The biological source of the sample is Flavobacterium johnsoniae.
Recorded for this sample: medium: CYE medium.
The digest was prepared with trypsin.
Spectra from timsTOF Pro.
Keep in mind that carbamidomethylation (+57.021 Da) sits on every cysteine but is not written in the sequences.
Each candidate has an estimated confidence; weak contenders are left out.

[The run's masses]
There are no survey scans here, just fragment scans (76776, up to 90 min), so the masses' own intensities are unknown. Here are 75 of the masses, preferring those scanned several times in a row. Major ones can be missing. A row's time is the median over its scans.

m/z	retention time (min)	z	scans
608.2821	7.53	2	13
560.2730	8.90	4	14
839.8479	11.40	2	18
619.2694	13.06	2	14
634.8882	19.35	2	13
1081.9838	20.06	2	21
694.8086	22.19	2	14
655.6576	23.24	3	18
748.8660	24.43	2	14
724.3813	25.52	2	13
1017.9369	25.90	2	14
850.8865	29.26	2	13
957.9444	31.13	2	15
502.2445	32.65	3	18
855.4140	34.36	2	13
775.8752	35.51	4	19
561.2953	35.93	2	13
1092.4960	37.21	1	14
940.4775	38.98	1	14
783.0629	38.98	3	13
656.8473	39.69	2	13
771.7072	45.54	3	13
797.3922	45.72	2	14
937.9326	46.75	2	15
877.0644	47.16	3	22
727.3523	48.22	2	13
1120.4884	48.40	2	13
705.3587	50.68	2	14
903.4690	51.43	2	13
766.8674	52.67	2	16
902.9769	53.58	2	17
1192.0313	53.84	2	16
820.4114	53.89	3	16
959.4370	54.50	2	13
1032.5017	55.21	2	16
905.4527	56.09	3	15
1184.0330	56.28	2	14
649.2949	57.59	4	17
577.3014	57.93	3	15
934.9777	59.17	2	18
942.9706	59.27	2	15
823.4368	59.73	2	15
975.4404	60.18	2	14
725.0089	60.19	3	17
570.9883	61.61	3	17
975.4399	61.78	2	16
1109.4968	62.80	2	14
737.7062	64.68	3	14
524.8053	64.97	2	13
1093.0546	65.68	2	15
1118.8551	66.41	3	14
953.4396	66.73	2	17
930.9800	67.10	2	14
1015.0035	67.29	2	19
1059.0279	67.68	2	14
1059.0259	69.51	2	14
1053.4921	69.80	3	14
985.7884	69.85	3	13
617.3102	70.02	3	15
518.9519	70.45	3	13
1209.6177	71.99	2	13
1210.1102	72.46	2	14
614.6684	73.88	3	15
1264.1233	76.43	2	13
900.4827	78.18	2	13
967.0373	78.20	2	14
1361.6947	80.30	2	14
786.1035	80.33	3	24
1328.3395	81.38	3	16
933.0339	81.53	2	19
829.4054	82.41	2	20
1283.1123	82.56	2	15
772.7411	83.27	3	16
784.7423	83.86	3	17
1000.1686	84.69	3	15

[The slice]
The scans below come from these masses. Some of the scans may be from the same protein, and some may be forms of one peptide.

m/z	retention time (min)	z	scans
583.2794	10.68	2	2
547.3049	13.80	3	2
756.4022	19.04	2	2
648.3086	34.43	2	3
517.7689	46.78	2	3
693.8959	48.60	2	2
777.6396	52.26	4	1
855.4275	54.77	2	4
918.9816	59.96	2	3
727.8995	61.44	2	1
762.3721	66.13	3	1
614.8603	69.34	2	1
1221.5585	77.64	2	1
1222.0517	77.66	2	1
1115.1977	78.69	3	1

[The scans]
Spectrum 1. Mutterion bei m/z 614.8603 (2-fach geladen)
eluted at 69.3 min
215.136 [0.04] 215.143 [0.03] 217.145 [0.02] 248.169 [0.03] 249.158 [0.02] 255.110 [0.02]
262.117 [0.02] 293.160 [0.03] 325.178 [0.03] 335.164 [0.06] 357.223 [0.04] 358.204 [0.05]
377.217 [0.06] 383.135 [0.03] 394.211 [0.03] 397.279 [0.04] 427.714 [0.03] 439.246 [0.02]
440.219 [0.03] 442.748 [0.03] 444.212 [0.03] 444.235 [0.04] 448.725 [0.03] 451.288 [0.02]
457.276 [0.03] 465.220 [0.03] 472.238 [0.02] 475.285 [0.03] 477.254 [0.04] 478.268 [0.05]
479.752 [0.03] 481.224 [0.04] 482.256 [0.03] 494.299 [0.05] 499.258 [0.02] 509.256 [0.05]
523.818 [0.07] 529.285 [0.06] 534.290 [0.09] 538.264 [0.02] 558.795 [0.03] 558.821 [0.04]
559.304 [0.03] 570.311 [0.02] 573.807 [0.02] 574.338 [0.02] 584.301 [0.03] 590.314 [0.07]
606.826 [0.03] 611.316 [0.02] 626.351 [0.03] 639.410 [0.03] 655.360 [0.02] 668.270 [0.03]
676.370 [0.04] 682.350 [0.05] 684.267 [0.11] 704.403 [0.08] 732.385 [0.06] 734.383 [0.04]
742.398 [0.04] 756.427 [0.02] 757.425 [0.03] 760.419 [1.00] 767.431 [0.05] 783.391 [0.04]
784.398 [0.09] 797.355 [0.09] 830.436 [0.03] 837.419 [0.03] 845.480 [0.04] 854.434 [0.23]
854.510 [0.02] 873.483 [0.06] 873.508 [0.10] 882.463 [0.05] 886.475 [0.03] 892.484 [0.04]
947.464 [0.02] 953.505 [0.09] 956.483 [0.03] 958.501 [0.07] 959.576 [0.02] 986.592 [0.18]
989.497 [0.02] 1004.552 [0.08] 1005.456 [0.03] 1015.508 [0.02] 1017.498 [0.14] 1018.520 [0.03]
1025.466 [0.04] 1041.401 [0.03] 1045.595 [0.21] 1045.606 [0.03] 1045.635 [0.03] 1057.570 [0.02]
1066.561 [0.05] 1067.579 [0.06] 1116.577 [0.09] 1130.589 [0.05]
Leading candidate: EILLGIDVQTK - secure
Assigned peaks: y7 (760.419), y9 (986.592), y8 (873.508), y5 (590.314), y3-H2O (358.204), internal ILLG (397.279), a2 (215.136), b6 (639.410), internal DVQT (444.212), y4 (475.285), y4-H2O (457.276), b4-H2O (451.288)

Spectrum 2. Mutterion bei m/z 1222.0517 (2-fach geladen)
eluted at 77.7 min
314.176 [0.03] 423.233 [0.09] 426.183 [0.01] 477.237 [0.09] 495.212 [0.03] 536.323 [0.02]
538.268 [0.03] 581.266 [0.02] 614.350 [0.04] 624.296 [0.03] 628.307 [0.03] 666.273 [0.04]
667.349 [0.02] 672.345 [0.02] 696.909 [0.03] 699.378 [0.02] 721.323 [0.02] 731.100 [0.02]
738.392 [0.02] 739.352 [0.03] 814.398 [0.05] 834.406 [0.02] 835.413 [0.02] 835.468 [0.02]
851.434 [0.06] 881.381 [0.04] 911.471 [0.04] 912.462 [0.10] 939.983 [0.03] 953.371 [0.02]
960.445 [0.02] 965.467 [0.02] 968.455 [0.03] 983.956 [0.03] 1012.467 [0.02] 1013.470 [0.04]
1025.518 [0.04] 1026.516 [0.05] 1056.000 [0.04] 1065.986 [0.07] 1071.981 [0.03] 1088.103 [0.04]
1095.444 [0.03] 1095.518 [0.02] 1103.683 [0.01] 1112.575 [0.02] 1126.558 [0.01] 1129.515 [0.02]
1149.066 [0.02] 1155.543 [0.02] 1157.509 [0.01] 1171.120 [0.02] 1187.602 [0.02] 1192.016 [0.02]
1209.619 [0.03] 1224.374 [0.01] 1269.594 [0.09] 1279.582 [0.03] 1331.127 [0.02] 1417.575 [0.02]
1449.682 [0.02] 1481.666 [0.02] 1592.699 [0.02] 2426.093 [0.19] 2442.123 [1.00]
Leading candidate: ALEYFNLCYNEN[Deamidated]PDYIFTR - outside chance
Assigned peaks: y10 (1269.594), b4 (477.237), y3 (423.233), b7 (851.434), y6 (814.398), y7 (911.471), b5 (624.296), y15^2 (983.956), b3 (314.176), y4 (536.323), b6-NH3 (721.323), y9 (1155.543), y5 (699.378), y12 (1592.699), b7-NH3 (834.406), b9-NH3 (1157.509)

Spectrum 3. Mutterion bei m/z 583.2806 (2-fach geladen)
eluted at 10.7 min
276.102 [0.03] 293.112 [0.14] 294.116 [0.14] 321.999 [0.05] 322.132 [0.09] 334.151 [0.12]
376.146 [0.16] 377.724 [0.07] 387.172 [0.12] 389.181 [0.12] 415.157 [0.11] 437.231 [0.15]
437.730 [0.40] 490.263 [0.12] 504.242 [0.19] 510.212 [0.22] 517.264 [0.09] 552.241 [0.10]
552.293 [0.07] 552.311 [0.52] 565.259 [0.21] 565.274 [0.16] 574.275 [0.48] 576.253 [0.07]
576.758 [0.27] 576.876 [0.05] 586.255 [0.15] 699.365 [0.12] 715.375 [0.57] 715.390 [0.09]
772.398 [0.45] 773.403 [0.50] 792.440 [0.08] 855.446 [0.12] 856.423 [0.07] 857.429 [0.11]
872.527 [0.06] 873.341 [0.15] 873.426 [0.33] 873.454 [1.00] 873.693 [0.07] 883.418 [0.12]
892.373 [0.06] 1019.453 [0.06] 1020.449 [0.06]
Leading candidate: EYTGYYNKK - secure
Assigned peaks: y7 (873.454), y5 (715.375), y4 (552.311), parent-H2O^2 (574.275), y6 (772.398), b3-H2O (376.146), y7^2 (437.231), b7-H2O (873.341), b2 (293.112), y7-H2O (855.446), y7-NH3 (856.423), b8 13C (1020.449), b8 (1019.453)

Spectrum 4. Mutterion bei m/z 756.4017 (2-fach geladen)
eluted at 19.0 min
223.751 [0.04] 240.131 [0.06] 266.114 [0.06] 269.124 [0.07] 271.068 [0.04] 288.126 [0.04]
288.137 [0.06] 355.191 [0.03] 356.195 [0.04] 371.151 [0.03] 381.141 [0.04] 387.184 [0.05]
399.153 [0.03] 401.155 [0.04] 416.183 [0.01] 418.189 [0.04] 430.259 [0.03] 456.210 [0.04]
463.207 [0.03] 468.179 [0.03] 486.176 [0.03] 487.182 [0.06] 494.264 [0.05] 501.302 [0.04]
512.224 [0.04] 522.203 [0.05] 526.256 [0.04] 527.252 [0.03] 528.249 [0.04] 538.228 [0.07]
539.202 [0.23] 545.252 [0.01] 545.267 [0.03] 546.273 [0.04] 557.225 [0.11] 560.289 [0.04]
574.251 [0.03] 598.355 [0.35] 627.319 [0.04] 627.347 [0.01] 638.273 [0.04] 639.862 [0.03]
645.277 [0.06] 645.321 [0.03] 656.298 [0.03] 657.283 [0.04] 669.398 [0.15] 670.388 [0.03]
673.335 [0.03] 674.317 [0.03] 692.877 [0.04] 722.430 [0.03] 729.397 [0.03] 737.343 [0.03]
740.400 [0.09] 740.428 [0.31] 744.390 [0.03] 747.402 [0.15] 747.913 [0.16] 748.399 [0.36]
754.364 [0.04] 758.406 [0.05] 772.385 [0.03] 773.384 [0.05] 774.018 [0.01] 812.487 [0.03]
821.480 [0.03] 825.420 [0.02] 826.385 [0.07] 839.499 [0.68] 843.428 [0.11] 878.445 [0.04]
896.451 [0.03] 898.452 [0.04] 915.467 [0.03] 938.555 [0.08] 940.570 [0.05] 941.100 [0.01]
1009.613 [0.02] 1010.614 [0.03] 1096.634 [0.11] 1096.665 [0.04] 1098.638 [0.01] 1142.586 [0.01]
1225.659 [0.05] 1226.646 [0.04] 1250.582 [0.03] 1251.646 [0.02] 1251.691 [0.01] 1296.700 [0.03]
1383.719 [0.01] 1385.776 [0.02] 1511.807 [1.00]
Leading candidate: QSAESAVVAAPEKPK - probable
Assigned peaks: parent (1511.807), y8 (839.499), y5 (598.355), y7 (740.428), parent-H2O^2 (747.402), y6 (669.398), y11 (1096.634), b6-NH3 (557.225), b9 (843.428), y9 (938.555), b9-NH3 (826.385), b3-H2O (269.124), y12 (1225.659), internal ESAV (387.184), b8-H2O (754.364), y4 (501.302), y13-H2O^2 (639.862), y8-H2O (821.480), b10-H2O (896.451), y13 (1296.700), b8 (772.385), b4-NH3 (399.153), y7-H2O (722.430), b7-NH3 (656.298), a8 (744.390), y10 13C (1010.614), b6 (574.251), b5-NH3 (486.176), b13-NH3 (1251.646), y10 (1009.613), b9-H2O (825.420), b4 (416.183)

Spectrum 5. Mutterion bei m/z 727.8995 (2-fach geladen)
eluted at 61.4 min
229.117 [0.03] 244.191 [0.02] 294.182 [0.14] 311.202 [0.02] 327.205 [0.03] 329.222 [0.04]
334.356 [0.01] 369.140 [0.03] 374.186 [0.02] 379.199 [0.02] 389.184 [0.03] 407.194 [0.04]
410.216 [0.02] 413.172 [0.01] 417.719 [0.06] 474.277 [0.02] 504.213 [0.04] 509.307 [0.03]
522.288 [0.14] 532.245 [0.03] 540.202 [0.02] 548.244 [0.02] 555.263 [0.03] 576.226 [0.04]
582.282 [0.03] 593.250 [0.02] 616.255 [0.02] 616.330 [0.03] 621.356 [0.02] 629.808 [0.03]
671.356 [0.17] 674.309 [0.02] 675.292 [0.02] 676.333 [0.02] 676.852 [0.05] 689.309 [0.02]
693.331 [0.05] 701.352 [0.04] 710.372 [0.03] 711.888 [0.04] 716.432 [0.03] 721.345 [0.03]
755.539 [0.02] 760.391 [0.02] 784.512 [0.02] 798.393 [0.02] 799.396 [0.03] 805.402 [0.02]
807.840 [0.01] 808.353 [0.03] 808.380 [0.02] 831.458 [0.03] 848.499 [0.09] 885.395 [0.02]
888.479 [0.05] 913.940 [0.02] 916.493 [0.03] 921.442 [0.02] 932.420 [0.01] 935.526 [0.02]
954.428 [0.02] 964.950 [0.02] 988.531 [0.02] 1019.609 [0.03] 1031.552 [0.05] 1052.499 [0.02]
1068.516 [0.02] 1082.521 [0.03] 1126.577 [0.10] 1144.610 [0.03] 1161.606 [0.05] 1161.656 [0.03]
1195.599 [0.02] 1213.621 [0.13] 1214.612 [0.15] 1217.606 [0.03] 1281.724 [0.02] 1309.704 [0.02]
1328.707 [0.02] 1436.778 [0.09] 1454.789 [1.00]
Leading candidate: IKSYDNIVIDFK - secure
Assigned peaks: parent (1454.789), y11^2 (671.356), y4 (522.288), y2 (294.182), y10 (1213.621), y9 (1126.577), y7 (848.499), b7^2 (417.719), b10 (1161.606), b3 (329.222), y7-NH3 (831.458), b10-NH3 (1144.610), y6-H2O (716.432), b8-NH3 (916.493), internal NIV (327.205), b6 (721.345), b4-H2O (474.277), y5 (621.356), internal KSY (379.199), y10-H2O (1195.599), b3-H2O (311.202)

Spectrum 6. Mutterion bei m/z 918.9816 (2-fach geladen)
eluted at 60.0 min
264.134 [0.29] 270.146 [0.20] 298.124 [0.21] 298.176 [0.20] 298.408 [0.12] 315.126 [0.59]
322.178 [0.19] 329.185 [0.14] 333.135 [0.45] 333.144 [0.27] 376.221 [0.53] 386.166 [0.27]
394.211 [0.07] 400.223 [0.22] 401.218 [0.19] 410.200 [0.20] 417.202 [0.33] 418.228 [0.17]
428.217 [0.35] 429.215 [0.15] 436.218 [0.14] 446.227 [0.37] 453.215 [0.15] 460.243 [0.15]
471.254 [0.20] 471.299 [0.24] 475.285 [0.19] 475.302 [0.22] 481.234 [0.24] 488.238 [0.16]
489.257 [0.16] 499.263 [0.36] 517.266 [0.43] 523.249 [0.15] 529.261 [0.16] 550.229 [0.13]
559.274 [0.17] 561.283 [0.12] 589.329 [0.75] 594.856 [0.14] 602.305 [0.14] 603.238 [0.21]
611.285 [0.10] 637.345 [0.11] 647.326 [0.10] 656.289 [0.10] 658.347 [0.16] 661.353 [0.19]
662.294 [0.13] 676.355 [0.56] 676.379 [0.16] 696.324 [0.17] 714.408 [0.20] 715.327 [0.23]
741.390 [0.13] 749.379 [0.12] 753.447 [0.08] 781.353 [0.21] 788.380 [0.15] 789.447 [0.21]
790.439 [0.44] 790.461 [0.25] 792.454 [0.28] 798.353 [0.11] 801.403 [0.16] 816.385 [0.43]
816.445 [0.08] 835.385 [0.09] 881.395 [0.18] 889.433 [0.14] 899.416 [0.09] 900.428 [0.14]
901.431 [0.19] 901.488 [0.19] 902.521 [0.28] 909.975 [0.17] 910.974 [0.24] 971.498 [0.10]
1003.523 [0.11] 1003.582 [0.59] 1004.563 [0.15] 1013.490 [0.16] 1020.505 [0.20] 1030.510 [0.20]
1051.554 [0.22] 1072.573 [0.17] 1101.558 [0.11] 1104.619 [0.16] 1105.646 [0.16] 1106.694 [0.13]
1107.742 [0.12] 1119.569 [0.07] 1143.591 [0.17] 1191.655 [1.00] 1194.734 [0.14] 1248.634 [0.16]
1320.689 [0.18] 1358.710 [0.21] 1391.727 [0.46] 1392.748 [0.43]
Leading candidate: ASSSIAESTTLLSGGVAGTK - secure
Assigned peaks: y13 (1191.655), y7 (589.329), y11 (1003.582), b4-H2O (315.126), y8 (676.355), y4 (376.221), y15 (1391.727), b6 (517.266), b9-H2O (816.385), b5 (446.227), b5-H2O (428.217), y10 (902.521), b4 (333.144), b8-H2O (715.327), y9 (789.447), b11-H2O (1030.510), y5 (475.285), y14 (1320.689), parent-H2O^2 (909.975), b12-H2O (1143.591), a5 (418.228), y12 (1104.619), b13 (1248.634), y8-H2O (658.347)

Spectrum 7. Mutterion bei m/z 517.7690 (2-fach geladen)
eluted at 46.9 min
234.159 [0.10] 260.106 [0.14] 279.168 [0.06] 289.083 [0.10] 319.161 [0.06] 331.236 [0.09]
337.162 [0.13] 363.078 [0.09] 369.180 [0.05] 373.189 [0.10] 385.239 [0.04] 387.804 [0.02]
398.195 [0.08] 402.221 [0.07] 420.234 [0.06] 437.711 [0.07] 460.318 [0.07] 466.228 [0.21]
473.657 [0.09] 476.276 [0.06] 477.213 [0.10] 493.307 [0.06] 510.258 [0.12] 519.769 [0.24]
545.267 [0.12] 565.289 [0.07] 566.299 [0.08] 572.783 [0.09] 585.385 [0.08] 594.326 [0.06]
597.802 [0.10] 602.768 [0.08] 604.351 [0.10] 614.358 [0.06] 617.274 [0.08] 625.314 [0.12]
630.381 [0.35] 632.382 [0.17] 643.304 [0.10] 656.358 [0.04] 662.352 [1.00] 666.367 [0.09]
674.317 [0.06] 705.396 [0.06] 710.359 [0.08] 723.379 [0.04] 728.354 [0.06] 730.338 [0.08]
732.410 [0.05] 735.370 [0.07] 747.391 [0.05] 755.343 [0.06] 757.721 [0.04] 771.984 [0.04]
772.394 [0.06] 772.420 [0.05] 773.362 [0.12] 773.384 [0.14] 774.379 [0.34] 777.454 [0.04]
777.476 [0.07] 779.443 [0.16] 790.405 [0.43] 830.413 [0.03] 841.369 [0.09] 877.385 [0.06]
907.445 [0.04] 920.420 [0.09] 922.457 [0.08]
Leading candidate: LMQPVFGDK - secure
Assigned peaks: y6 (662.352), y7 (790.405), y4 (466.228), y7-NH3 (773.384), b3 (373.189), y5 (565.289), y3 (319.161), y7-H2O (772.394)

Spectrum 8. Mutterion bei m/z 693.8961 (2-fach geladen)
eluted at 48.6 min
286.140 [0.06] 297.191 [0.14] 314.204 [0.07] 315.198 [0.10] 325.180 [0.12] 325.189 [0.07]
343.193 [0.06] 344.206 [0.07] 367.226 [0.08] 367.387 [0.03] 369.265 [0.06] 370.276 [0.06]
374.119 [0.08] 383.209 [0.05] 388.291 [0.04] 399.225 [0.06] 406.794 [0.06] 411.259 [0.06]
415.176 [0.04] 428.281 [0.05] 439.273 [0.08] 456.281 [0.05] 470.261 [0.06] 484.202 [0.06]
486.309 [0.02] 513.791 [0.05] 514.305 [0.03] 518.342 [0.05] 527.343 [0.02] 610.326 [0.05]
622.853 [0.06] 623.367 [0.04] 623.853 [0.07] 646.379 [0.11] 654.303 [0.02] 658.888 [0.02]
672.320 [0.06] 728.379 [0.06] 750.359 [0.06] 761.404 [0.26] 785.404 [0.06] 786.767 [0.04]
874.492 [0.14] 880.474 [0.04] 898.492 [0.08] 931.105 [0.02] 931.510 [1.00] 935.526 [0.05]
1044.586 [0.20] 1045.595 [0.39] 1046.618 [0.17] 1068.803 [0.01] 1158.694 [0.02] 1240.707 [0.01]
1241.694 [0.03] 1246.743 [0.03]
Leading candidate: AASIIGIDEEKIK - secure
Assigned peaks: y8 (931.510), y6 (761.404), y9 (1044.586), y7 (874.492), y5 (646.379), internal DEE (374.119), b4-H2O (325.189), b4 (343.193), internal IGID (399.225), y11^2 (622.853), internal GID (286.140), y9-H2O^2 (513.791), b5 (456.281), y3 (388.291)

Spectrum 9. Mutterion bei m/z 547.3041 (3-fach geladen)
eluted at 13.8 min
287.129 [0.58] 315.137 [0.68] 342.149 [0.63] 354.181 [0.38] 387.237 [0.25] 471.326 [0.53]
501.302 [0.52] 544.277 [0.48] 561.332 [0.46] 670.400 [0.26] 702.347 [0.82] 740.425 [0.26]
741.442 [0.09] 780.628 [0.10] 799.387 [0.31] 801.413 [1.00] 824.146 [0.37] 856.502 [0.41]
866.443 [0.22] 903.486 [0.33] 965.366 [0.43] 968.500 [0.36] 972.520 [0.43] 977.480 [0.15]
Relative to scan 4, this peptide measures about 128.10 Da heavier. Recurring here: that scan's y4 and y7. Shifted by that mass: that scan's b4 to 544.277 (b5 here), b6 to 702.347 (b7 here).
Leading candidate: KQSAESAVVAAPEKPK - probable
Assigned peaks: b8 (801.413), b7 (702.347), y4 (501.302), b5 (544.277), y7 (740.425)

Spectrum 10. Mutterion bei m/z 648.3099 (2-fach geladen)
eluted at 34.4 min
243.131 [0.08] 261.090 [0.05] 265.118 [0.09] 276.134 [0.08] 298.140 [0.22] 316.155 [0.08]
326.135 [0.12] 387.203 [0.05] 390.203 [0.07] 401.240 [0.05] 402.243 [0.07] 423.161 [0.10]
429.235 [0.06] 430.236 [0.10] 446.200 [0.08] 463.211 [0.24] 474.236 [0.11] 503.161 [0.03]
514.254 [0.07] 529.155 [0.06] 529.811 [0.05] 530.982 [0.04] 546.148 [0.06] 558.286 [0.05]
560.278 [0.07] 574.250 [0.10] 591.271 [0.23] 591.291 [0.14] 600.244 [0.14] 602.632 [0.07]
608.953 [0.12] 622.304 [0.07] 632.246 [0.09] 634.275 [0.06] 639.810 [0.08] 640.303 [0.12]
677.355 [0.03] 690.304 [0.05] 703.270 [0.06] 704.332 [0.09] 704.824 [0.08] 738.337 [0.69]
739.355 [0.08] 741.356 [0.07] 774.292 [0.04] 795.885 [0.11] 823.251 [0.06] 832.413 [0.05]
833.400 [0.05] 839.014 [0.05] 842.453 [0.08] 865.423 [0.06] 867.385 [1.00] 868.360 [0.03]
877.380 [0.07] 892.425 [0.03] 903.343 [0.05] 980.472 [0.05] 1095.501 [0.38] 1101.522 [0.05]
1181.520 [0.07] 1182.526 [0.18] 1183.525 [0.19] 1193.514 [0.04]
Leading candidate: ISDIEFQGDGSK - secure
Assigned peaks: y8 (867.385), y7 (738.337), y10 (1095.501), y5 (463.211), y6 (591.271), b3-H2O (298.140), y11 13C (1183.525), y11 (1182.526), y6-NH3 (574.250), b3 (316.155), internal FQ (276.134), internal IEF (390.203), b4 (429.235), b5 (558.286), y9 (980.472), a4 (401.240), b7 (833.400)

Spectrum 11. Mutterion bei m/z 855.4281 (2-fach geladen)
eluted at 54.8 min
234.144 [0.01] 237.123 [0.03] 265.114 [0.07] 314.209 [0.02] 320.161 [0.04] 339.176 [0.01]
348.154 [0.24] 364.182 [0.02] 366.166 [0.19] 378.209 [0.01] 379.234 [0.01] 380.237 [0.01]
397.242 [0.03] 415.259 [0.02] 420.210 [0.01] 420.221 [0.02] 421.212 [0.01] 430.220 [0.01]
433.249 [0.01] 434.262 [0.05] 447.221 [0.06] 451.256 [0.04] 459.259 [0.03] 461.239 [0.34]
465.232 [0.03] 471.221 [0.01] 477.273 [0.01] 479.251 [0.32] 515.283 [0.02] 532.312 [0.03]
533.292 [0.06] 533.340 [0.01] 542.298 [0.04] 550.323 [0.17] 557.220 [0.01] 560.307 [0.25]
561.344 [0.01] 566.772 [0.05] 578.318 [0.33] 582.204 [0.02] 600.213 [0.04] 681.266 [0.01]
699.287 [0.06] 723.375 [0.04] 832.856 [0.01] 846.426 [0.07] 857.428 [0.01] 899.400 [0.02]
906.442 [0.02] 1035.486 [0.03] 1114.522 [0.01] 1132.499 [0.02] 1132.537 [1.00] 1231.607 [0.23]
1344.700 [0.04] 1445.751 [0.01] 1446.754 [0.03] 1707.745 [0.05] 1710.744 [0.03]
Leading candidate: TYTIVPEDEEVTVSK - secure
Assigned peaks: y10 (1132.537), b4-H2O (461.239), b5 (578.318), b4 (479.251), b5-H2O (560.307), b3-H2O (348.154), y11 (1231.607), b3 (366.166), a5 (550.323), parent-H2O^2 (846.426), internal PEDEEV (699.287), y10^2 (566.772), y4 (434.262), internal PEDEE (600.213), y13^2 (723.375), y12 (1344.700), a4 (451.256), a2 (237.123), y9 (1035.486), y8 (906.442), internal TIV (314.209), y10-H2O (1114.522), internal YTIV (477.273), y13 (1445.751), y2 (234.144)

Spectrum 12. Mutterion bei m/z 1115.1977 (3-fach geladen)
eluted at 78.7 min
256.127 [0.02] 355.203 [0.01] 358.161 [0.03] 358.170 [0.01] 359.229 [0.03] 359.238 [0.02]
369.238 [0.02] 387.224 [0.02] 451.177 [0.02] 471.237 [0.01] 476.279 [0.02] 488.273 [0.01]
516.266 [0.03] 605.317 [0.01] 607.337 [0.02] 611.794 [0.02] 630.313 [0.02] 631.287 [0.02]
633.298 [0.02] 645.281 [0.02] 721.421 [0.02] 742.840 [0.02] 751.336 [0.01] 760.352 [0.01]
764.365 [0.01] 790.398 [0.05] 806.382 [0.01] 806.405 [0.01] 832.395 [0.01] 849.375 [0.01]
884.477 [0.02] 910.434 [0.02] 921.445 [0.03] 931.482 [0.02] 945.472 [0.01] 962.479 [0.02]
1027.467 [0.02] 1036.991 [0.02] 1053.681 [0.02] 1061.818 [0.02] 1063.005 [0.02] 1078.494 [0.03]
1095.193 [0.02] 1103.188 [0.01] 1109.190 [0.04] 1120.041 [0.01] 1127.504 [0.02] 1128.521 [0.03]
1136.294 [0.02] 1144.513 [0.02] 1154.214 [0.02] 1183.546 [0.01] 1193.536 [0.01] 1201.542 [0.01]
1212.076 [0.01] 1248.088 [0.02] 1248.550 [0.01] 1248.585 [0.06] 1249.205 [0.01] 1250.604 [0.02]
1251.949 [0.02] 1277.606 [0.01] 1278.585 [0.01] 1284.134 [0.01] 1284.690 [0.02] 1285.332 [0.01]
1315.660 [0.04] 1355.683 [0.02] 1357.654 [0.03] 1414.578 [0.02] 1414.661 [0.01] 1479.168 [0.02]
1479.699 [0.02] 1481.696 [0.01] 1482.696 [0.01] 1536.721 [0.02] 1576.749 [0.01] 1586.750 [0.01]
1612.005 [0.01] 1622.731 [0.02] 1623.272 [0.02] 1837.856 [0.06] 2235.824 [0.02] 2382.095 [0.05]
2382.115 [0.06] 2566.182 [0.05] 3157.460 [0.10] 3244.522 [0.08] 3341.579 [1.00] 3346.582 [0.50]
Leading candidate: VSSLEDFAIEVTSEPEKDFNNAMGQESLTR - probable
Assigned peaks: y28 (3157.460), y29 (3244.522), y22^2 13C (1248.585), y7 (790.398), y21 (2382.095), y23 (2566.182), parent-H2O^3 (1109.190), a4 (359.229), b5 (516.266), y8 (921.445), internal LED (358.161), b3-H2O (256.127), b4 (387.224), y16-NH3^2 (910.434), y26^2 (1479.168), y4 (476.279), y29^2 (1622.731), y22^2 (1248.088), b6 (631.287), b9 (962.479), b7-H2O (760.352), y25^2 (1414.661), b23^2 (1277.606), a5 (488.273), b22^2 (1212.076), b15-H2O (1586.750), y5 (605.317)

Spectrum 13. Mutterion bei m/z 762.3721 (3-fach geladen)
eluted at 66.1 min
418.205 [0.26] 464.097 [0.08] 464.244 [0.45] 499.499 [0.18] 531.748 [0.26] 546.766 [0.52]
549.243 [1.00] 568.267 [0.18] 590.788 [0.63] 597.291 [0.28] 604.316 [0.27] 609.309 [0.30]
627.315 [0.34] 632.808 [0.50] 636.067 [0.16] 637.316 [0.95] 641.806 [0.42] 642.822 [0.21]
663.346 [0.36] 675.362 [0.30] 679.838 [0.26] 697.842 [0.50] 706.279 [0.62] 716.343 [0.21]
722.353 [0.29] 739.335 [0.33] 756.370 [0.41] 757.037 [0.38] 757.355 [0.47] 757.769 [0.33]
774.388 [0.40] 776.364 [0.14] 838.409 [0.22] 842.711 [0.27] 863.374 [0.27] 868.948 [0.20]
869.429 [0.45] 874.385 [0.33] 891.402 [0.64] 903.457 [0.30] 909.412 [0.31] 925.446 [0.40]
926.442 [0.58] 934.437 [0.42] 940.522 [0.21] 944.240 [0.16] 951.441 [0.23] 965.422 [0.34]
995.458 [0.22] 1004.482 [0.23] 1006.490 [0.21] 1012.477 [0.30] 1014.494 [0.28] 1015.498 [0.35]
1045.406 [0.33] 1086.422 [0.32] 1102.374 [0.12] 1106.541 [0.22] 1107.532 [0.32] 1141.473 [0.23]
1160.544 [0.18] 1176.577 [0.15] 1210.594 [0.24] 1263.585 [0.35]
Leading candidate: AYKDNFVSSPATIDNIMNER - secure
Assigned peaks: y4 (549.243), y11^2 (637.316), y7 (891.402), b11^2 (590.788), b12-NH3^2 (632.808), b13^2 (697.842), b17^2 (934.437), parent-H2O^3 (756.370), b8 (925.446), b12-H2O (1263.585), b6 (739.335), y7-NH3 (874.385), y19^2 (1107.532), b9 (1012.477), y3 (418.205), y8 (1004.482), b7 (838.409), b9-NH3 (995.458), y10 (1176.577), y6 (776.364)

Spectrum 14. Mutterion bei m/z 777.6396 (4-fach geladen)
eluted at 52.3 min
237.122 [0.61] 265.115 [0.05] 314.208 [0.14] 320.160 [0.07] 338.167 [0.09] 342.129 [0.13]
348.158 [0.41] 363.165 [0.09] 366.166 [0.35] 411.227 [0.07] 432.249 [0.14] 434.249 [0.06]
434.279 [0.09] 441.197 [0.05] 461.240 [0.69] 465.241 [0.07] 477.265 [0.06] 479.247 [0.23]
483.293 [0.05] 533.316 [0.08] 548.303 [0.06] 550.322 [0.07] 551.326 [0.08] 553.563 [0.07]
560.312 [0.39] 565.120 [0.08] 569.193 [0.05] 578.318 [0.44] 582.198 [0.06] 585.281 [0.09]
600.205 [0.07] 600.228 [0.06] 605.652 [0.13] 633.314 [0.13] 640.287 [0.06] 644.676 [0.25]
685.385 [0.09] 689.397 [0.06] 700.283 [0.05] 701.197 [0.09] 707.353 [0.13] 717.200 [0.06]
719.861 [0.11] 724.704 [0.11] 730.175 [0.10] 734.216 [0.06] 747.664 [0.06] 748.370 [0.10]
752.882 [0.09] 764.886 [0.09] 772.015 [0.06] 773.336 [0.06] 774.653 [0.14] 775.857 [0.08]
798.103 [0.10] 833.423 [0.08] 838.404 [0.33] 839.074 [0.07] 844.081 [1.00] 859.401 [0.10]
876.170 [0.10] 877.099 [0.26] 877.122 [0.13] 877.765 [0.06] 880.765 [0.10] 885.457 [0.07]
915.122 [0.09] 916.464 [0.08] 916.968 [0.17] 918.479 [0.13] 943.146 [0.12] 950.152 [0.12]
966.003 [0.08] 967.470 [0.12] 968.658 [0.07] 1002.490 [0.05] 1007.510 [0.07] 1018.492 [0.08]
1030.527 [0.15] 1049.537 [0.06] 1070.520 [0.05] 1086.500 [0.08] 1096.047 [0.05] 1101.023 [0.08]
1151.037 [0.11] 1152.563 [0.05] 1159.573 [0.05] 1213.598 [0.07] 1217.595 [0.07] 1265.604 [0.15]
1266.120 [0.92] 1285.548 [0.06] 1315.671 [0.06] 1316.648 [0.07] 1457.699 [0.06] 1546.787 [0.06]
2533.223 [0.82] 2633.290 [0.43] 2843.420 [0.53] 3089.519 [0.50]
Relative to scan 11, this peptide measures about 1397.69 Da heavier. Shared peaks include that scan's b3, b4 and b5. Moved by the same mass, divided by the ion's charge: scan 11's y10^2 to 1265.604 (y23^2 here), y13 to 2843.420 (y26 here).
Leading candidate: TYTIVPEDEEVTVSKVNEKDDNAVTPSK - probable
Assigned peaks: y23^3 (844.081), b4-H2O (461.240), a2 (237.122), y26 (2843.420), b5 (578.318), b3-H2O (348.158), b5-H2O (560.312), b3 (366.166), y24^3 (877.099), b4 (479.247), y17^2 13C (916.968), y23^2 (1265.604), y19^2 (1030.527), internal TIV (314.208), y4 (432.249), internal PED (342.129), a3 (338.167), y17^2 (916.464), y18^2 (966.003), a5 (550.322), y21^2 (1152.563), b2 (265.115), internal VPED (441.197)

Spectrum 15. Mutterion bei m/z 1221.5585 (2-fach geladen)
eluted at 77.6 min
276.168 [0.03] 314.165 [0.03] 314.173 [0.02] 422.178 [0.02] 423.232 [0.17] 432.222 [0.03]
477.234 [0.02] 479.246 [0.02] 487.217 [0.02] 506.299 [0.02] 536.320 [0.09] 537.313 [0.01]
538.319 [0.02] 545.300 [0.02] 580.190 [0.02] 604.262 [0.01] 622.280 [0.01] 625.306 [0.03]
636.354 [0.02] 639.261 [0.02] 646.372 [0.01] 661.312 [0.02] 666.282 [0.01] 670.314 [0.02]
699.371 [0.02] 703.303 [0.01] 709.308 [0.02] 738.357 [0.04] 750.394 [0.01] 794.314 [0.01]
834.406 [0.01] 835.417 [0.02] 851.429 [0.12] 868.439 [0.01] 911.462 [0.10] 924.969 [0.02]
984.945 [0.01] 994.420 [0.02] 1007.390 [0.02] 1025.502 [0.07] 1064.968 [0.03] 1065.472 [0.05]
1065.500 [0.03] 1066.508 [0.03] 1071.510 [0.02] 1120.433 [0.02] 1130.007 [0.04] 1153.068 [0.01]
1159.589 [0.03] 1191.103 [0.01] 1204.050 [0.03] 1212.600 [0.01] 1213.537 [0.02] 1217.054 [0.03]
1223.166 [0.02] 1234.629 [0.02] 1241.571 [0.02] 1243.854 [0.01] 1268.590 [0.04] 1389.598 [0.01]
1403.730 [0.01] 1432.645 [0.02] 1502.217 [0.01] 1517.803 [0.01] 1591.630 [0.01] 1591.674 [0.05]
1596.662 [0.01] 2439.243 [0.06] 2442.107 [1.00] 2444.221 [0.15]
Leading candidate: ALEYFNLCYNENPDYIFTR - secure
Assigned peaks: parent (2442.107), y3 (423.232), b7 (851.429), y7 (911.462), y4 (536.320), y8 (1025.502), y12 (1591.674), y16^2 13C (1065.472), b6 (738.357), y10 (1268.590), y2 (276.168), y16^2 (1064.968), y5 (699.371), b3 (314.173), b4 (477.234), b8-NH3 (994.420), b7-NH3 (834.406)

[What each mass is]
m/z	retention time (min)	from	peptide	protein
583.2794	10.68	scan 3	EYTGYYNKK	RagB/SusD domain protein (A5FLV9)
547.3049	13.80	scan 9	KQSAESAVVAAPEKPK	fjo17
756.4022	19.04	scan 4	QSAESAVVAAPEKPK	fjo17
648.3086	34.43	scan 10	ISDIEFQGDGSK	fjo17
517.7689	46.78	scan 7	LMQPVFGDK	S-formylglutathione hydrolase FrmB (A0A1M5NPV1)
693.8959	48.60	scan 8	AASIIGIDEEKIK	RagB/SusD domain protein (A5FLV9)
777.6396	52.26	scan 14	TYTIVPEDEEVTVSKVNEKDDNAVTPSK	Outer membrane lipoprotein-sorting protein (A0A1M5Q2X5)
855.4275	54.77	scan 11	TYTIVPEDEEVTVSK	Outer membrane lipoprotein-sorting protein (A0A1M5Q2X5)
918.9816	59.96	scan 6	ASSSIAESTTLLSGGVAGTK	RagB/SusD domain protein (A5FLV9)
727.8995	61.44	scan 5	IKSYDNIVIDFK	Outer membrane lipoprotein-sorting protein (A0A1M5Q2X5)
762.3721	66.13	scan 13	AYKDNFVSSPATIDNIMNER	RagB/SusD domain protein (A5FLV9)
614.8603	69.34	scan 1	EILLGIDVQTK	Outer membrane lipoprotein-sorting protein (A0A1M5Q2X5)
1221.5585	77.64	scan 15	ALEYFNLCYNENPDYIFTR	DUF6985 domain-containing protein (A5FCA2)
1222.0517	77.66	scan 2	ALEYFNLCYNEN[Deamidated]PDYIFTR (only a guess)	DUF6985 domain-containing protein (A5FCA2), if the peptide is right
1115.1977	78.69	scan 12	VSSLEDFAIEVTSEPEKDFNNAMGQESLTR	fjo17

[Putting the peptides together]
- Scans 1, 5, 11 and 14: 4 peptides of Outer membrane lipoprotein-sorting protein (SAMN05444388_106153, A0A1M5Q2X5). These scans cover residues 52-63, 104-131 and 171-181 of its 230 residues.
- Scans 3, 6, 8 and 13: 4 peptides of RagB/SusD domain protein (Fjoh_0781, A5FLV9). These scans cover residues 348-360, 369-377, 437-456 and 478-497 of its 531 residues.
- Scans 4, 9, 10 and 12: 4 peptides of Fjo17 (fjo17, Q8KRP1). These scans cover residues 117-128, 292-321 and 336-351 of its 417 residues.